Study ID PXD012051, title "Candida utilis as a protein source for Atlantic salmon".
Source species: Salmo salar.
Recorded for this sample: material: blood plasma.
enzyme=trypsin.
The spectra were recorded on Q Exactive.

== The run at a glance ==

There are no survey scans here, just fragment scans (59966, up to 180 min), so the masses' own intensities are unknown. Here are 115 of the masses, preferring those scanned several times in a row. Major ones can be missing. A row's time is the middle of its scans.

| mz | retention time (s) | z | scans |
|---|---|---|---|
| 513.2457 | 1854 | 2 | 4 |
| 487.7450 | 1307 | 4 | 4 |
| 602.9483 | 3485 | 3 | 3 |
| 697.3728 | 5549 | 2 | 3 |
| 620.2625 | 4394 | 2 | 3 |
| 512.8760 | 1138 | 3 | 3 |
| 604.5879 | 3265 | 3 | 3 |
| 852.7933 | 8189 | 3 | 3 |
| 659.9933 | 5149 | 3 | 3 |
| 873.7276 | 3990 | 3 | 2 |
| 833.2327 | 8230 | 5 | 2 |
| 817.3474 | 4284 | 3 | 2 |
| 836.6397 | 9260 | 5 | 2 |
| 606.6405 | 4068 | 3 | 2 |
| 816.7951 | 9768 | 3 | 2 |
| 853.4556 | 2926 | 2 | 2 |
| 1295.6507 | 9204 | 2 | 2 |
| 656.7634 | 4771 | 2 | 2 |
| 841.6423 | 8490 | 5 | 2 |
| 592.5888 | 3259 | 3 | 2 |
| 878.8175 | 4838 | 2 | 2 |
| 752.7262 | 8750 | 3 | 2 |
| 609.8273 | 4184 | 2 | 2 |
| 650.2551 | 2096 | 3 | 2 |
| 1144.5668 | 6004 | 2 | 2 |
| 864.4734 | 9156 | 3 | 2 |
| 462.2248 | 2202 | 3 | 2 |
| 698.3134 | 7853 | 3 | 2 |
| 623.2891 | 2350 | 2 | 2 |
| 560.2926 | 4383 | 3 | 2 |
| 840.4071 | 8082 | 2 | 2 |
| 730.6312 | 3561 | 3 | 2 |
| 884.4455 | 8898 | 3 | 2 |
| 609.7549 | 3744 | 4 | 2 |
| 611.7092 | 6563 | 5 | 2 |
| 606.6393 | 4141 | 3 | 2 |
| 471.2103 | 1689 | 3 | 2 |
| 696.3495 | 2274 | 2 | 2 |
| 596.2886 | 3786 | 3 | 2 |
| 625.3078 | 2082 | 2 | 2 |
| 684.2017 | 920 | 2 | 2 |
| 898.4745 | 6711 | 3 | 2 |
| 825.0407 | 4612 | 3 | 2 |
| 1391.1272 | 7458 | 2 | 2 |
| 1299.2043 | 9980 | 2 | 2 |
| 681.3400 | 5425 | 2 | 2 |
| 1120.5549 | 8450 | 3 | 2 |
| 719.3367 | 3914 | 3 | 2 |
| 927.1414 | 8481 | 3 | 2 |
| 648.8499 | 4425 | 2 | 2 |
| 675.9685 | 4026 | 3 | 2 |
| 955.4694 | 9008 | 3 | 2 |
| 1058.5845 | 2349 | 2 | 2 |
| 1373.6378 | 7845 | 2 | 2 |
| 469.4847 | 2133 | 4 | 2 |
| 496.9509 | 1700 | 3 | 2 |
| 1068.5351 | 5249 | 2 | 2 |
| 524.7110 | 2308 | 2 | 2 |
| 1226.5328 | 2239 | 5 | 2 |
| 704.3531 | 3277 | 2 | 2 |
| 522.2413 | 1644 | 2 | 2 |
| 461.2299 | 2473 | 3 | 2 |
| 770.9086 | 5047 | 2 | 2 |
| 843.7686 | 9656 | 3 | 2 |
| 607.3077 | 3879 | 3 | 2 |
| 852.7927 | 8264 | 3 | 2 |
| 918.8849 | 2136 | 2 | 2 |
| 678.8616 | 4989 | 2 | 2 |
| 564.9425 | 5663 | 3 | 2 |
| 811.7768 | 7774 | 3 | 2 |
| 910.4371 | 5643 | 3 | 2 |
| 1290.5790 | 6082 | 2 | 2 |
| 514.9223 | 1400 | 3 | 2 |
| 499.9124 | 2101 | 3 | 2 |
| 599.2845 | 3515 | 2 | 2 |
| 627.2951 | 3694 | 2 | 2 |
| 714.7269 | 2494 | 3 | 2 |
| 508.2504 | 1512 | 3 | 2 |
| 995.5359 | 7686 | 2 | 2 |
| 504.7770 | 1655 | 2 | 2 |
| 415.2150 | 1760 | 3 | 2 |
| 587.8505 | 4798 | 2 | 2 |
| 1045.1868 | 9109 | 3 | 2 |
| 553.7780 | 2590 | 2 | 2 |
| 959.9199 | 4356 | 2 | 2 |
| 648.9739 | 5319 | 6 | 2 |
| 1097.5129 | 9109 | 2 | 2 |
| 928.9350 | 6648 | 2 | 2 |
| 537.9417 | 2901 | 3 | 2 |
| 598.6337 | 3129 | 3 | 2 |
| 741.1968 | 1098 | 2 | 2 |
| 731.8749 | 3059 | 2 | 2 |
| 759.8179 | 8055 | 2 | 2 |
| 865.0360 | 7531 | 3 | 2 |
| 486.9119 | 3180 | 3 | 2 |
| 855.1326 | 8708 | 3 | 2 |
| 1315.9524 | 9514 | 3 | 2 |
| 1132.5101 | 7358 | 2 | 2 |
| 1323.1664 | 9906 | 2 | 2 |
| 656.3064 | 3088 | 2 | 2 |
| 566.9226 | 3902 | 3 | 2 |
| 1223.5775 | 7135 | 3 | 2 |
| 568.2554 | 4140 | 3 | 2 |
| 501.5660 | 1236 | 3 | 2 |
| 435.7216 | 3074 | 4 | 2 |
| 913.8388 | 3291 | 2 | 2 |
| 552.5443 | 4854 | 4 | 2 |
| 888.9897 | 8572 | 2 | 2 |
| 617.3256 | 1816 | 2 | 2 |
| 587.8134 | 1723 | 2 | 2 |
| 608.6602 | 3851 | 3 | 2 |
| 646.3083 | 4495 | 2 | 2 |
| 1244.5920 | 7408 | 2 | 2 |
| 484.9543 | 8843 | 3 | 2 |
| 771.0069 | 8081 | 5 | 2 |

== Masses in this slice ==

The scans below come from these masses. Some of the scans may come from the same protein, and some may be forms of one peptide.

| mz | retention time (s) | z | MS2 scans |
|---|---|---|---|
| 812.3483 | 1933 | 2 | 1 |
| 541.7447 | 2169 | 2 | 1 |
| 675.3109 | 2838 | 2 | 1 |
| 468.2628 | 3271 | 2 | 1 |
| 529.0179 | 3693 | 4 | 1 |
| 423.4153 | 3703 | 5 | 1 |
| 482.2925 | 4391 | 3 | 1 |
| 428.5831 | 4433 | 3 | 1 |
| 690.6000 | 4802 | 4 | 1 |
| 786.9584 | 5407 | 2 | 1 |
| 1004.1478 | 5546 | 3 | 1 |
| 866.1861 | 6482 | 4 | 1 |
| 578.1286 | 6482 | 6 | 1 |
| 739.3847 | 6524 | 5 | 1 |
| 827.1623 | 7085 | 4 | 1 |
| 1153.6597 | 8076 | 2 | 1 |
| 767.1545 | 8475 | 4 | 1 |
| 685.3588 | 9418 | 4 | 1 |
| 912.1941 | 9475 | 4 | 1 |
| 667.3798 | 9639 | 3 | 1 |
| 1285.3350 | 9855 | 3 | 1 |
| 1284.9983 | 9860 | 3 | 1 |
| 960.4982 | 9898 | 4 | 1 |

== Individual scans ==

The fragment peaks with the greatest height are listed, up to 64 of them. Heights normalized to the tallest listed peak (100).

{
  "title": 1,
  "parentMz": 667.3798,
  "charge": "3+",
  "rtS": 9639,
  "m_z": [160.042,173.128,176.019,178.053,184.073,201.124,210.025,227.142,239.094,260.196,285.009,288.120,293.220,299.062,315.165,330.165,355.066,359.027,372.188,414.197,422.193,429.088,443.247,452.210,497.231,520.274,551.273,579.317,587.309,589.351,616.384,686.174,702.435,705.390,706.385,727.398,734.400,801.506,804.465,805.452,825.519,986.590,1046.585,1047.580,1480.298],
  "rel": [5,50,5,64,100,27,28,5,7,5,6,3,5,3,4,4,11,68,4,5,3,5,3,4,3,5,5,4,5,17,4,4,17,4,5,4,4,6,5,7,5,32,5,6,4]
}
Sequences that fit:
#1 SLADTVINSIGGAVLSELIK (probable)
Identified fragments:
  260.196 y2
  589.351 y5
  702.435 y6
  801.506 y7
  986.590 y10
  201.124 b2
  587.309 b6
  173.128 a2
  288.120 int. ADT
  315.165 int. INS
  330.165 int. LSE
  372.188 int. NSIG
  443.247 int. LSEL

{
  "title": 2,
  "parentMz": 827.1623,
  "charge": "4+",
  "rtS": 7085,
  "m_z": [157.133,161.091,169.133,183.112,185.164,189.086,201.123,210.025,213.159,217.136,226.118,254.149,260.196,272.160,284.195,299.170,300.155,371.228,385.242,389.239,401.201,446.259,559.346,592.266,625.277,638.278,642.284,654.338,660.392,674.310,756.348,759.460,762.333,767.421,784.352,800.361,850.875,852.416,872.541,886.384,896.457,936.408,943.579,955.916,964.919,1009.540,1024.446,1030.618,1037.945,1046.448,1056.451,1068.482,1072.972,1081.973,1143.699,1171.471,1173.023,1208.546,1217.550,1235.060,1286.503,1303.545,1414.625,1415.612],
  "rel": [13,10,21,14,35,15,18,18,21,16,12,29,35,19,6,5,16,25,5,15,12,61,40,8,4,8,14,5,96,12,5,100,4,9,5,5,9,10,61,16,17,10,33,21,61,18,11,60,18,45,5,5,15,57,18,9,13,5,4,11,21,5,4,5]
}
Sequences that fit:
#1 TSTGGTHWGGNDDKGVEATGYALSALVTLGELK (secure)
Identified fragments:
  260.196 y2
  389.239 y3
  446.259 y4
  559.346 y5
  660.392 y6
  759.460 y7
  872.541 y8
  943.579 y9
  1030.618 y10
  1143.699 y11
  189.086 b2
  642.284 b7
  1056.451 b11
  1171.471 b12
  1286.503 b13
  936.408 b19^2+
  964.919 b20^2+
  1046.448 b21^2+
  1081.973 b22^2+
  1217.550 b25^2+
  371.228 y3-18
  955.916 b20-18^2+
  1037.945 b21-17^2+
  1072.972 b22-18^2+
  1173.023 b24-18^2+
  1208.546 b25-18^2+
  161.091 a2
  183.112 int. LS-18
  185.164 int. LV-28
  201.123 int. LS
  213.159 int. LV
  254.149 int. ALS-18
  272.160 int. ALS
  284.195 int. ALV
  300.155 int. VEA
  385.242 int. LSAL
  401.201 int. VEAT

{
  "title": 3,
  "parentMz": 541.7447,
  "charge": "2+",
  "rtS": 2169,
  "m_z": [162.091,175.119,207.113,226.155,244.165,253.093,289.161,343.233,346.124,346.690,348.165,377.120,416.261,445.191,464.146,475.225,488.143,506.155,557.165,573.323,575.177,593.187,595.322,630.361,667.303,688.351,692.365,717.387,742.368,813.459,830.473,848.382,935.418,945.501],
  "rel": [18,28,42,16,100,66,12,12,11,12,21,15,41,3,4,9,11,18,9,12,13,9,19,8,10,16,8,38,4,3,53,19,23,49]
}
Sequences that fit:
#1 FSC[Carbamidomethyl]DTEVPK (secure)
Identified fragments:
  244.165 y2
  343.233 y3
  573.323 y5
  688.351 y6
  848.382 y7
  935.418 y8
  226.155 y2-18
  207.113 a2
  346.124 int. DTE
  445.191 int. DTEV
  464.146 int. SC[Carbamidomethyl]DT
  506.155 int. C[Carbamidomethyl]DTE
Another precursor seems to contribute: HDISVDIQR (2+), giving y1 175.119, b2 253.093, y3 416.261, y5 630.361, b6 667.303, y6 717.387, y7 830.473, y8 945.501

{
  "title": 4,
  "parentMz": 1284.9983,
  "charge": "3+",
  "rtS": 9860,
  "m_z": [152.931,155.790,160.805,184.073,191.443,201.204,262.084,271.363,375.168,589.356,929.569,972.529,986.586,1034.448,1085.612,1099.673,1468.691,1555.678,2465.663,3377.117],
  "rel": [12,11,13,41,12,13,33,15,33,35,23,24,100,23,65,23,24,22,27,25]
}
Sequences that fit:
#1 NM[Oxidation]LPDTVSSTYITIEGDSLADTVINSIGGAVLSELIK (uncertain)
Identified fragments:
  589.356 y5
  929.569 y9
  986.586 y10
  1099.673 y11
  262.084 b2
  375.168 b3

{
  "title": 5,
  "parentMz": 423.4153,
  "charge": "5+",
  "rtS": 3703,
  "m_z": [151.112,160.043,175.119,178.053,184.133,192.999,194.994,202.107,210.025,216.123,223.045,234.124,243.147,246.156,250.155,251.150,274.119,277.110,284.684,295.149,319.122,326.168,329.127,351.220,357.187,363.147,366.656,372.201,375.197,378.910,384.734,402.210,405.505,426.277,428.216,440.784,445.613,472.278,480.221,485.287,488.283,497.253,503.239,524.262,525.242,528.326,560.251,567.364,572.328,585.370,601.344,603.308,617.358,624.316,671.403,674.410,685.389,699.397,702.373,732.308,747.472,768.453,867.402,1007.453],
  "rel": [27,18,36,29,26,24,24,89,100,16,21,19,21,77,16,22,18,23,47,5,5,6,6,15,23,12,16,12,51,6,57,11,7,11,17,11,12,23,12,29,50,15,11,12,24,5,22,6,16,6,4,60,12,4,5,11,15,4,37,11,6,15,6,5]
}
Sequences that fit:
#1 QYLHVQDHDFKVDLEAR (probable)
Identified fragments:
  175.119 y1
  246.156 y2
  375.197 y3
  488.283 y4
  603.308 y5
  702.373 y6
  357.187 y3-18
  274.119 b2-18
  524.262 b4-18
  525.242 b4-17
  624.316 b5-17
  867.402 b7-17
  560.251 b9-17^2+
  480.221 int. HVQD

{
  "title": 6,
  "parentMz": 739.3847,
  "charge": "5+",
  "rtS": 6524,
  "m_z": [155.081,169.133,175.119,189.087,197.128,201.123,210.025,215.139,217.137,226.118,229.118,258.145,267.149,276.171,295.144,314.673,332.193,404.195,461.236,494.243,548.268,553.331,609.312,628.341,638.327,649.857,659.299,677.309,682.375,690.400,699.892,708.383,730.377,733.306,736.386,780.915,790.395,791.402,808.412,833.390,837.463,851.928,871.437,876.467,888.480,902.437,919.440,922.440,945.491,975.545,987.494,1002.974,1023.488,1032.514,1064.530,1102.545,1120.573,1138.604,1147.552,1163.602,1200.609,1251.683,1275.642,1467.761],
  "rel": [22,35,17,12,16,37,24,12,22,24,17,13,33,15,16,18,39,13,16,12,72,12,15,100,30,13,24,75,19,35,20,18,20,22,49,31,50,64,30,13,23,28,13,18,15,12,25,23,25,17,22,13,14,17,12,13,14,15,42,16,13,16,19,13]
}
Sequences that fit:
#1 FFKPGLPFNLHVYLTDTSGSPVKDIEIESEGQK (secure)
Identified fragments:
  332.193 y3
  461.236 y4
  548.268 y5
  677.309 y6
  790.395 y7
  919.440 y8
  1032.514 y9
  1147.552 y10
  1275.642 y11
  638.327 y11^2+
  736.386 y13^2+
  808.412 y15^2+
  851.928 y16^2+
  295.144 b2
  690.400 b6
  649.857 b11^2+
  780.915 b13^2+
  837.463 b14^2+
  945.491 b16^2+
  258.145 y2-17
  659.299 y6-18
  1200.609 b22-18^2+
  267.149 a2
  155.081 int. PG
  169.133 int. PV-28
  189.087 int. TS
  197.128 int. PV
  201.123 int. DI-28
  215.139 int. LT
  229.118 int. DI
  276.171 int. FK
  553.331 int. PVKDI
  609.312 int. PFNLH
  682.375 int. PVKDIE
  708.383 int. PFNLHV

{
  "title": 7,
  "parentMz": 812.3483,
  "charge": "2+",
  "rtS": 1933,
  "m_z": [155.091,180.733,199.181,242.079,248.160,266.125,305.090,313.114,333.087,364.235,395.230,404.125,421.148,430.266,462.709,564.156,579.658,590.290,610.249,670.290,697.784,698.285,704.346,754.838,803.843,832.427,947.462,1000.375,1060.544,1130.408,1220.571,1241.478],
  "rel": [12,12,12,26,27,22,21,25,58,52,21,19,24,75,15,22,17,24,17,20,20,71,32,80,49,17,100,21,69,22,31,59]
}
Sequences that fit:
#1 N[Deamidated]GC[Carbamidomethyl]AC[Carbamidomethyl]IDKNC[Carbamidomethyl]PSVK (secure)
Identified fragments:
  430.266 y4
  590.290 y5
  704.346 y6
  832.427 y7
  947.462 y8
  1060.544 y9
  1220.571 y10
  754.838 y13^2+
  333.087 b3
  404.125 b4
  564.156 b5
  305.090 a3
  803.843 precursor-17^2+

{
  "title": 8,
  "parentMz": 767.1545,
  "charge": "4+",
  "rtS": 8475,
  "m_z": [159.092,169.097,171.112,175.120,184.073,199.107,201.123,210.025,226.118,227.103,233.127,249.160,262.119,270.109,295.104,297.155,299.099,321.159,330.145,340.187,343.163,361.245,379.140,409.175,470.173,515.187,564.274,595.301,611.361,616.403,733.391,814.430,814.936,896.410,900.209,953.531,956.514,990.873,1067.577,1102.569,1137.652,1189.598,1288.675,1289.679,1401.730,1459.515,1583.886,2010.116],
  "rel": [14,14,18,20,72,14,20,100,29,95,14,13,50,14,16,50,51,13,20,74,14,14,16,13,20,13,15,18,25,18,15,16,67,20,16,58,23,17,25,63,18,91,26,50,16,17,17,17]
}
Sequences that fit:
#1 ASEYIFNALPAQSSPYSVAISSYALALTK via the M+3 peak (probable)
Identified fragments:
  361.245 y3
  616.403 y6
  953.531 y9
  1137.652 y11
  896.410 b8
  270.109 b3-18

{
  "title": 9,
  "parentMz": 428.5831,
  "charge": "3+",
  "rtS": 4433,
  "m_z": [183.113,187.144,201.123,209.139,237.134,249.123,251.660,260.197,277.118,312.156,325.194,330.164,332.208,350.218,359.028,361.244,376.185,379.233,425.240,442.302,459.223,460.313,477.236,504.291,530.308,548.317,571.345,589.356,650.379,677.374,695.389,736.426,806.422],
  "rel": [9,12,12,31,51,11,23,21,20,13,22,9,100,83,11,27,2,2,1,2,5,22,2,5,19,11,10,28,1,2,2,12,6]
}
Sequences that fit:
#1 HVLPTFEVTLK (secure)
Identified fragments:
  260.197 y2
  361.244 y3
  460.313 y4
  589.356 y5
  736.426 y6
  237.134 b2
  350.218 b3
  548.317 b5
  695.389 b6
  442.302 y4-18
  571.345 y5-18
  332.208 b3-18
  530.308 b5-18
  677.374 b6-18
  806.422 b7-18
  209.139 a2
  183.113 int. VT-18
  201.123 int. VT
  249.123 int. TF
  277.118 int. FE
  312.156 int. EVT-18
  330.164 int. EVT
  376.185 int. FEV
  477.236 int. TFEV

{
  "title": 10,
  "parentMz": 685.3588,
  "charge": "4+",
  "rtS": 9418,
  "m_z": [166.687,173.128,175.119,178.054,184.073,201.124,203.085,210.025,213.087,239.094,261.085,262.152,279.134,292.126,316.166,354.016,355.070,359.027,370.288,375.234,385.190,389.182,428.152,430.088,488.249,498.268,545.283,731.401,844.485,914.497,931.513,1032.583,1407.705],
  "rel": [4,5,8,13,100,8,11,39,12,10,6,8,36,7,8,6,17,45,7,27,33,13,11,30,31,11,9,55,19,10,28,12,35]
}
Sequences that fit:
#1 MAILDVSLPSGFVPDYTSLNELLSR via the M+1 peak (probable)
Identified fragments:
  175.119 y1
  262.152 y2
  375.234 y3
  731.401 y6
  844.485 y7
  931.513 y8
  1407.705 y12
  203.085 b2
  316.166 b3
  914.497 y8-17
  292.126 int. SGF
  389.182 int. PSGF
  488.249 int. PSGFV

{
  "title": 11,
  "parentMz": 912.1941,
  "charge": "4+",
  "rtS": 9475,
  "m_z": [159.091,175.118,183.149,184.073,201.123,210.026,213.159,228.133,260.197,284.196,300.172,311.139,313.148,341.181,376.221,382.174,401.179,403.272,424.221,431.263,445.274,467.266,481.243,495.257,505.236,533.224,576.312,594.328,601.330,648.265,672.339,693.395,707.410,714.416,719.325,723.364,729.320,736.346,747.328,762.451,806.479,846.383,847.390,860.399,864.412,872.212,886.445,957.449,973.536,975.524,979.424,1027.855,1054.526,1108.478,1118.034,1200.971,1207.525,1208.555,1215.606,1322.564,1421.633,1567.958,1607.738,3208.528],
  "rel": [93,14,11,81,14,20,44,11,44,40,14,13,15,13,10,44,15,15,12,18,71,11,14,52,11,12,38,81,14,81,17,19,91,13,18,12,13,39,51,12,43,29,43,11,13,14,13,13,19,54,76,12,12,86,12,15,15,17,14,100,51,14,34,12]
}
Sequences that fit:
#1 LVAFYIVPSQGYDVVADSLWVDVEDQC[Carbamidomethyl]MGQLK via the M+1 peak (favoured)
#2 LVAFYIVPSQ[Deamidated]GYDVVADSLWVDVEDQC[Carbamidomethyl]MGQLK (outside chance)
Either deamidation, or the instrument picked a heavier isotope.
Identified fragments (first sequence):
  260.197 y2
  445.274 y4
  576.312 y5
  736.346 y6
  864.412 y7
  979.424 y8
  1108.478 y9
  1207.525 y10
  1322.564 y11
  1421.633 y12
  213.159 b2
  284.196 b3
  431.263 b4
  594.328 b5
  707.410 b6
  806.479 b7
  719.325 y6-17
  403.272 a4
  201.123 int. SL
  300.172 int. LW
  311.139 int. FY
  313.148 int. PSQ
  376.221 int. YIV
  382.174 int. AFY
  401.179 int. WVD
  424.221 int. FYI
  481.243 int. VAFY
  495.257 int. AFYI
  159.091 imm. W

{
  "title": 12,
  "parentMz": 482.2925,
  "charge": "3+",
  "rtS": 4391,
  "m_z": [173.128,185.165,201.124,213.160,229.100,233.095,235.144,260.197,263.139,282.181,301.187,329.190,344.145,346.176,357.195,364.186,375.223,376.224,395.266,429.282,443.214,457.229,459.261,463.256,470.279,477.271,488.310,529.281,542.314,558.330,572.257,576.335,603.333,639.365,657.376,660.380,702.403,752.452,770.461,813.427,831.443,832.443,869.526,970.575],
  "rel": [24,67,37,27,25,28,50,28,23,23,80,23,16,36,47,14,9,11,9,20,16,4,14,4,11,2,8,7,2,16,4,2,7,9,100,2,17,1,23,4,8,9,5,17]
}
Sequences that fit:
#1 VLYVTVIPMKPGK (secure)
Identified fragments:
  301.187 y3
  429.282 y4
  657.376 y6
  329.190 y6^2+
  770.461 y7
  869.526 y8
  970.575 y9
  213.160 b2
  376.224 b3
  576.335 b5
  558.330 b5-18
  185.165 a2
  173.128 int. VT-28
  201.124 int. VT
  229.100 int. PM
  235.144 int. YV-28
  263.139 int. YV
  346.176 int. YVT-18
  357.195 int. PMK
  364.186 int. YVT
  463.256 int. YVTV
  470.279 int. IPMK
  477.271 int. LYVT

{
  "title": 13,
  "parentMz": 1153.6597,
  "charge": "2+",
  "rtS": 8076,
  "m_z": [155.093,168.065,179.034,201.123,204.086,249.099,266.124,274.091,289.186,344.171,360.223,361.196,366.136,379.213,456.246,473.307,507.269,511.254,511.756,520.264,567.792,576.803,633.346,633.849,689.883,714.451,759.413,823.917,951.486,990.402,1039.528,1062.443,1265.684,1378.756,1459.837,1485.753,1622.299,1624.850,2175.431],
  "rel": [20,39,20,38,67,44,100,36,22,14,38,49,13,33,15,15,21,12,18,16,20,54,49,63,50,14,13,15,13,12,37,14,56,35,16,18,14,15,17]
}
Sequences that fit:
#1 HQLQTGTTTAILIVDQIIAAAK (secure)
Identified fragments:
  289.186 y3
  360.223 y4
  473.307 y5
  714.451 y7
  266.124 b2
  379.213 b3
  507.269 b4
  576.803 b11^2+
  1265.684 b12
  633.346 b12^2+
  1378.756 b13
  689.883 b13^2+
  201.123 y2-17
  249.099 b2-17
  361.196 b3-18
  567.792 b11-18^2+
  1459.837 b14-18
  456.246 int. IVDQ
  633.849 b12^2+ iso1

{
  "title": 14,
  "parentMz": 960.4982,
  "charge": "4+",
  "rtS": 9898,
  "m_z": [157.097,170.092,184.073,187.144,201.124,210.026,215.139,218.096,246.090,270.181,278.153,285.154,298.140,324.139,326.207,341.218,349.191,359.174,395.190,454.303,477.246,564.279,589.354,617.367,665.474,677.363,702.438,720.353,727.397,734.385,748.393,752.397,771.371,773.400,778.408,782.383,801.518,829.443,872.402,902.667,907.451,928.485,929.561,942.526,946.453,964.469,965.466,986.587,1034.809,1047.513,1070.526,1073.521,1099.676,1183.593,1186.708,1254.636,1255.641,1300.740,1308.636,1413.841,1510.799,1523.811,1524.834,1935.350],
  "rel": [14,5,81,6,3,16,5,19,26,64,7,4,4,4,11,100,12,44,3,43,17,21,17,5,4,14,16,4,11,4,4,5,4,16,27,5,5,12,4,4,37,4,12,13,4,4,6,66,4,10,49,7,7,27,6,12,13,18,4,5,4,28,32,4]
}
Sequences that fit:
#1 NMLPDTVSSTYITIEGDSLADTVINSIGGAVLSELIK via the M+2 peak (probable)
Identified fragments:
  187.144 y3^2+
  589.354 y5
  702.438 y6
  801.518 y7
  929.561 y9
  986.587 y10
  1099.676 y11
  1186.708 y12
  1300.740 y13
  1413.841 y14
  246.090 b2
  359.174 b3
  771.371 b7
  218.096 a2
  285.154 int. GGAV
  341.218 int. GAVL

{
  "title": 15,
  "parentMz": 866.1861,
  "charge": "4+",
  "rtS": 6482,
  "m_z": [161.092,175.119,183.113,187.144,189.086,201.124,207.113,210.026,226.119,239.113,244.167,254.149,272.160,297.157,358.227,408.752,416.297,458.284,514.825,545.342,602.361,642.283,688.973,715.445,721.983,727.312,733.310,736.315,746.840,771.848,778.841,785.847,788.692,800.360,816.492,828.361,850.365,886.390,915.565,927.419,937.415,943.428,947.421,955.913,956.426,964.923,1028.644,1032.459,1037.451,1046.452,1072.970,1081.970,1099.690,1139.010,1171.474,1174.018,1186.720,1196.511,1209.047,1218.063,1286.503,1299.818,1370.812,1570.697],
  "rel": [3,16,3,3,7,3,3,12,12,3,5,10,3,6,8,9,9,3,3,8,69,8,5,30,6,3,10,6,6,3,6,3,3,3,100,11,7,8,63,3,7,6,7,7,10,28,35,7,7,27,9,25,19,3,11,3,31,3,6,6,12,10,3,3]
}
Relative to scan 2, the neutral mass is about 156.10 Da heavier. The peaks in common include scan 2's b2, b7, b12, b13, b20^2+, b21^2+ and b22^2+. Moved by the same mass: scan 2's y2 to 416.297 (y3 here), y3 to 545.342 (y4 here), y4 to 602.361 (y5 here), y5 to 715.445 (y6 here), y6 to 816.492 (y7 here).
Sequences that fit:
#1 TSTGGTHWGGNDDKGVEATGYALSALVTLGELKR (secure)
Identified fragments:
  175.119 y1
  416.297 y3
  545.342 y4
  602.361 y5
  715.445 y6
  358.227 y6^2+
  816.492 y7
  408.752 y7^2+
  915.565 y8
  458.284 y8^2+
  1028.644 y9
  514.825 y9^2+
  1099.690 y10
  1186.720 y11
  189.086 b2
  642.283 b7
  828.361 b8
  1171.474 b12
  1286.503 b13
  736.315 b15^2+
  1570.697 b16
  785.847 b16^2+
  850.365 b17^2+
  964.923 b20^2+
  1046.452 b21^2+
  1081.970 b22^2+
  727.312 b15-18^2+
  955.913 b20-18^2+
  1037.451 b21-18^2+
  1072.970 b22-18^2+
  1209.047 b25-17^2+
  161.092 a2
  183.113 int. LS-18
  201.124 int. LS
  239.113 int. TH
  254.149 int. ALS-18
  272.160 int. ALS

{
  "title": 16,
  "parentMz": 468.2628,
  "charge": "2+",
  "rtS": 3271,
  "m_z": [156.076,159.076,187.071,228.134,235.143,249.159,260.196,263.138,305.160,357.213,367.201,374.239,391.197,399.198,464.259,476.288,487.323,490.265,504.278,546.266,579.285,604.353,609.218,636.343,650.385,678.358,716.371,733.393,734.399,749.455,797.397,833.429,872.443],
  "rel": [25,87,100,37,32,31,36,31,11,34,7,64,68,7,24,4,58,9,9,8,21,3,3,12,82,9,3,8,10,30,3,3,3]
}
Sequences that fit:
#1 GEVYINLK (secure)
Identified fragments:
  260.196 y2
  374.239 y3
  487.323 y4
  650.385 y5
  749.455 y6
  187.071 b2
  357.213 y3-17
  159.076 a2
  228.134 int. IN
  235.143 int. VY-28
  263.138 int. VY
  391.197 int. YIN
  490.265 int. VYIN
  504.278 int. YINL

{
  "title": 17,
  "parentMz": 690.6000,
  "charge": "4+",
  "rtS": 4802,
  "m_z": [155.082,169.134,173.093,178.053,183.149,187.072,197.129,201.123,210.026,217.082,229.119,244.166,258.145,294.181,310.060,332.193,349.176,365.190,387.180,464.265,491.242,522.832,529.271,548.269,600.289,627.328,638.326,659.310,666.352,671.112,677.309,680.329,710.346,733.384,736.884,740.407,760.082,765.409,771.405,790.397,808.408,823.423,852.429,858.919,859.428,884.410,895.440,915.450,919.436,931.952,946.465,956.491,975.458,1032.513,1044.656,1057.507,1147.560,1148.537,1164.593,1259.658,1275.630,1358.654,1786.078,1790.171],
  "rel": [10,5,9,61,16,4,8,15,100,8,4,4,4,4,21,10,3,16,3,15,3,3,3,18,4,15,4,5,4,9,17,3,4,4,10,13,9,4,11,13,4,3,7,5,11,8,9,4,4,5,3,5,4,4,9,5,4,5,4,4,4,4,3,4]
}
Against scan 6, this peptide measures about 933.52 Da lighter. Shared peaks include that scan's y6, y7, y8, y9, y10, y11, y11^2+ and y15^2+.
Sequences that fit:
#1 NLHVYLTDTSGSPVKDIEIESEGQK (secure)
Identified fragments:
  332.193 y3
  548.269 y5
  677.309 y6
  790.397 y7
  919.436 y8
  1032.513 y9
  1147.560 y10
  1275.630 y11
  638.326 y11^2+
  808.408 y15^2+
  365.190 b3
  464.265 b4
  627.328 b5
  740.407 b6
  956.491 b8
  529.271 b9^2+
  258.145 y2-17
  659.310 y6-18
  387.180 y7-17^2+

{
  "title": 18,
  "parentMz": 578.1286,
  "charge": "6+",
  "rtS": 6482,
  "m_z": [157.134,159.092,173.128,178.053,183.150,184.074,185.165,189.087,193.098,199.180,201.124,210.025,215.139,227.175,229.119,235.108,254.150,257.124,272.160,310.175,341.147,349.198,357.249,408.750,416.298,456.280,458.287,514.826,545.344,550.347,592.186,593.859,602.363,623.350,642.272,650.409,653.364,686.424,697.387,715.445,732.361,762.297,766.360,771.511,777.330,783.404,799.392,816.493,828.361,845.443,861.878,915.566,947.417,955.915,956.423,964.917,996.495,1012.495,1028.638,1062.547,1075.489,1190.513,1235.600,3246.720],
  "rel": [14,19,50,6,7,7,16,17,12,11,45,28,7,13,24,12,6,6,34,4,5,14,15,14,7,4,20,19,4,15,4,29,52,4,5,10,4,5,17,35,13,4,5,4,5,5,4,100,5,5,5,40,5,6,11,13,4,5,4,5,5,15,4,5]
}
Sequences that fit:
#1 TSTGGTHWGGNDDKGVEATGYALSALVTLGELKR via the M+2 peak (probable)
Identified fragments:
  416.298 y3
  545.344 y4
  602.363 y5
  715.445 y6
  816.493 y7
  408.750 y7^2+
  915.566 y8
  458.287 y8^2+
  1028.638 y9
  514.826 y9^2+
  550.347 y10^2+
  593.859 y11^2+
  650.409 y12^2+
  189.087 b2
  642.272 b7
  828.361 b8
  964.917 b20^2+
  777.330 b16-17^2+
  955.915 b20-18^2+
  956.423 b20-17^2+
  173.128 int. LS-28
  201.124 int. LS
  215.139 int. TL
  229.119 int. VE
  235.108 int. YA
  254.150 int. ALS-18
  272.160 int. ALS
  159.092 imm. W

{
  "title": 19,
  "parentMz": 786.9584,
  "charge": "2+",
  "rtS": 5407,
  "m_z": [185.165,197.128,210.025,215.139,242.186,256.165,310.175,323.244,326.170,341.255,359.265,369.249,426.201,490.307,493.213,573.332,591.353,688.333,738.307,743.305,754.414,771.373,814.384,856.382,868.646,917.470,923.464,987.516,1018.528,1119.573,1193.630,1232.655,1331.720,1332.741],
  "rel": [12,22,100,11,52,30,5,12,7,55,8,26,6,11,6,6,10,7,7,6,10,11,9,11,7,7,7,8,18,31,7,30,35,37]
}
Sequences that fit:
#1 LKVLTTYYTMLVK (secure)
Identified fragments:
  359.265 y3
  490.307 y4
  591.353 y5
  754.414 y6
  1018.528 y8
  1119.573 y9
  1232.655 y10
  1331.720 y11
  242.186 b2
  341.255 b3
  323.244 b3-18
  197.128 int. LT-18
  215.139 int. LT

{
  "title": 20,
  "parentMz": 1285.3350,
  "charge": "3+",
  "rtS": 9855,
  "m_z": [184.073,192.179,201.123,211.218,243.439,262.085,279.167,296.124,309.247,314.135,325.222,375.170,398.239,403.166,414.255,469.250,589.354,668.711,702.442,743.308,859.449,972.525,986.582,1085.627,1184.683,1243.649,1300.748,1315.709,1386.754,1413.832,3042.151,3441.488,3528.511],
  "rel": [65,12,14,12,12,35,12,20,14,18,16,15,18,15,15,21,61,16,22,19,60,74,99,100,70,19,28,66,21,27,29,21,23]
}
Sequences that fit:
#1 NM[Oxidation]LPDTVSSTYITIEGDSLADTVINSIGGAVLSELIK via the M+1 peak (uncertain)
Identified fragments:
  589.354 y5
  702.442 y6
  986.582 y10
  1300.748 y13
  1413.832 y14
  262.085 b2
  375.170 b3
  296.124 int. PDT-18
  314.135 int. PDT

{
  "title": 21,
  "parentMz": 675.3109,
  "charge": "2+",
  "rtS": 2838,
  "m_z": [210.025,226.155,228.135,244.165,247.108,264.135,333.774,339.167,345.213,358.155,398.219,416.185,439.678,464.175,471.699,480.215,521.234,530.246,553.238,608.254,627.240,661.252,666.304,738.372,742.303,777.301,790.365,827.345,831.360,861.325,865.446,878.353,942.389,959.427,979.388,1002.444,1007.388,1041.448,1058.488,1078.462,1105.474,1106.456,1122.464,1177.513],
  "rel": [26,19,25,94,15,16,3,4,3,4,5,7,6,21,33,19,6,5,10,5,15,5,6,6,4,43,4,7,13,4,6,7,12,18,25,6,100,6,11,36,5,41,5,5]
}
Sequences that fit:
#1 [Gln->pyro-Glu]-QRFSC[Carbamidomethyl]DTEVPK (probable)
Identified fragments:
  244.165 y2
  777.301 b6
  878.353 b7
  439.678 b7^2+
  1007.388 b8
  1106.456 b9
  226.155 y2-18
  831.360 y7-17
  416.185 y7-17^2+
  861.325 b7-17
  979.388 a8
  1078.462 a9
  666.304 precursor-18^2+

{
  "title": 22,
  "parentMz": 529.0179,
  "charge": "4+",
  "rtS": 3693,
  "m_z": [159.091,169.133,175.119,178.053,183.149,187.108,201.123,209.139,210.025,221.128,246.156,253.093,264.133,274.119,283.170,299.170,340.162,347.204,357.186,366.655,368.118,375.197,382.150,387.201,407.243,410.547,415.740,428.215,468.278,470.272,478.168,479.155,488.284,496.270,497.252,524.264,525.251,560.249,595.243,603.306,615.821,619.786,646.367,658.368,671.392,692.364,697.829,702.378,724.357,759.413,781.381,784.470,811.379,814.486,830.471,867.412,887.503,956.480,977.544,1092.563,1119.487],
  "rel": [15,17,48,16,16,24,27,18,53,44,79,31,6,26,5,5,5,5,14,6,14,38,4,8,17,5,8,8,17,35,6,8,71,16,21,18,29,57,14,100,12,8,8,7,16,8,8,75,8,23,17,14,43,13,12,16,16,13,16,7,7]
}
The same neutral mass as scan 5, in a different charge state and at about the same time. Recurring here: scan 5's y1, y2, y3, y4, y5 and y6.
Sequences that fit:
#1 QYLHVQDHDFKVDLEAR (secure)
Identified fragments:
  175.119 y1
  246.156 y2
  375.197 y3
  488.284 y4
  603.306 y5
  702.378 y6
  830.471 y7
  415.740 y7^2+
  977.544 y8
  1092.563 y9
  410.547 y10^3+
  357.186 y3-18
  470.272 y4-18
  274.119 b2-18
  387.201 b3-18
  524.264 b4-18
  525.251 b4-17
  1119.487 b9-17
  560.249 b9-17^2+
  697.829 b11-17^2+
  264.133 a2
  253.093 int. DH
  368.118 int. DHD

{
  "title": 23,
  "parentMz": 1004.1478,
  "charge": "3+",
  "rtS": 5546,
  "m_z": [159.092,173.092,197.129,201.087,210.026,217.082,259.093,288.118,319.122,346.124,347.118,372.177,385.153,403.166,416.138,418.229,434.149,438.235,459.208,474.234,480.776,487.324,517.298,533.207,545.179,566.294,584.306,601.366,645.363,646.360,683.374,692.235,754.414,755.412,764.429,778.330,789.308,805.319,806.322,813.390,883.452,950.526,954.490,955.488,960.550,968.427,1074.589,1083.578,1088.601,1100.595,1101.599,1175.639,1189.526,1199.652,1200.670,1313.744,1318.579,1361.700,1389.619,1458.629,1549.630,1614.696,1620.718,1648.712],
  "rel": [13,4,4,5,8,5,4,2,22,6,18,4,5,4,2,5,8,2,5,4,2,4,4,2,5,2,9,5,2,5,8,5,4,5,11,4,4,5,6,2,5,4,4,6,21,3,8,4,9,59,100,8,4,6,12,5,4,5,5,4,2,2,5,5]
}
Sequences that fit:
#1 AESLTASDREEEAC[Carbamidomethyl]VWTNPVYNIQVK via the M+1 peak (secure)
Identified fragments:
  487.324 y4
  601.366 y5
  764.429 y6
  960.550 y8
  480.776 y8^2+
  1074.589 y9
  1175.639 y10
  1361.700 y11
  201.087 b2
  288.118 b3
  1189.526 b11
  1318.579 b12
  1389.619 b13
  1549.630 b14
  1648.712 b15
  968.427 b17^2+
  173.092 a2
  1620.718 a15
  474.234 int. NPVY
  159.092 imm. W

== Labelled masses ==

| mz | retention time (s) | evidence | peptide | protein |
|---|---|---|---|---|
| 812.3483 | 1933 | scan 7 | N[Deamidated]GC[Carbamidomethyl]AC[Carbamidomethyl]IDKNC[Carbamidomethyl]PSVK | Complement C3 (A0A1S3LZ12) |
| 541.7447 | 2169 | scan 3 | FSC[Carbamidomethyl]DTEVPK | Complement C3 (A0A1S3LZ12) |
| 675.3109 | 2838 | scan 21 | [Gln->pyro-Glu]-QRFSC[Carbamidomethyl]DTEVPK | Complement C3 (A0A1S3LZ12) |
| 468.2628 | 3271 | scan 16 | GEVYINLK | Complement C3 (A0A1S3LZ12) |
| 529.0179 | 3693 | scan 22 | QYLHVQDHDFKVDLEAR | Complement C3 (A0A1S3LZ12) |
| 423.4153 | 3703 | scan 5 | QYLHVQDHDFKVDLEAR | Complement C3 (A0A1S3LZ12) |
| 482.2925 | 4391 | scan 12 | VLYVTVIPMKPGK | Complement C3 (A0A1S3LZ12) |
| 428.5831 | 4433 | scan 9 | HVLPTFEVTLK | Complement C3 (A0A1S3LZ12) |
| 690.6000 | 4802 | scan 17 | NLHVYLTDTSGSPVKDIEIESEGQK | Complement C3 (A0A1S3LZ12) |
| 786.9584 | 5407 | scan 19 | LKVLTTYYTMLVK | Complement C3 (A0A1S3LZ12) |
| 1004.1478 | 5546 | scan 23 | AESLTASDREEEAC[Carbamidomethyl]VWTNPVYNIQVK via the M+1 peak | Complement C3 (A0A1S3LZ12) |
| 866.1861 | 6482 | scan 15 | TSTGGTHWGGNDDKGVEATGYALSALVTLGELKR | Complement C3 (A0A1S3LZ12) |
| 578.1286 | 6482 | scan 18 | TSTGGTHWGGNDDKGVEATGYALSALVTLGELKR via the M+2 peak | Complement C3 (A0A1S3LZ12) |
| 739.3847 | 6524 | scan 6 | FFKPGLPFNLHVYLTDTSGSPVKDIEIESEGQK | Complement C3 (A0A1S3LZ12) |
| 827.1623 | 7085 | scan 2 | TSTGGTHWGGNDDKGVEATGYALSALVTLGELK | Complement C3 (A0A1S3LZ12) |
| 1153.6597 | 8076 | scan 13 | HQLQTGTTTAILIVDQIIAAAK | Complement C3 (A0A1S3LZ12) |
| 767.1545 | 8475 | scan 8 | ASEYIFNALPAQSSPYSVAISSYALALTK via the M+3 peak | Complement C3 (A0A1S3LZ12) |
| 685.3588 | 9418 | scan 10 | MAILDVSLPSGFVPDYTSLNELLSR via the M+1 peak | Complement C3 (A0A1S3LZ12) |
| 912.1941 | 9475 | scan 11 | LVAFYIVPSQGYDVVADSLWVDVEDQC[Carbamidomethyl]MGQLK via the M+1 peak (uncertain) | Complement C3 (A0A1S3LZ12) |
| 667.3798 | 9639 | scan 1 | SLADTVINSIGGAVLSELIK | Complement C3 (A0A1S3LZ12) |
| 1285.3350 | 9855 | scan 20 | NM[Oxidation]LPDTVSSTYITIEGDSLADTVINSIGGAVLSELIK via the M+1 peak (uncertain) | Complement C3 (A0A1S3LZ12), if the peptide is right |
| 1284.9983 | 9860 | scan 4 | NM[Oxidation]LPDTVSSTYITIEGDSLADTVINSIGGAVLSELIK (uncertain) | Complement C3 (A0A1S3LZ12), if the peptide is right |
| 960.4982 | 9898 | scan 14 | NMLPDTVSSTYITIEGDSLADTVINSIGGAVLSELIK via the M+2 peak | Complement C3 (A0A1S3LZ12) |

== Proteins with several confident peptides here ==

- Scans 1, 2, 3, 5, 6, 7, 8, 9, 10, 11, 12, 13, 14, 15, 16, 17, 18, 19, 21, 22 and 23: 19 peptides of Complement C3 (LOC106569365, A0A1S3LZ12). These scans cover residues 220-230, 234-250, 284-305, 357-389, 522-553, 647-657, 885-897, 945-989, 1154-1182, 1197-1230, 1329-1341, 1387-1411, 1498-1511 and 1513-1538 of its 1642 residues. Scans 4 and 20 may belong here too.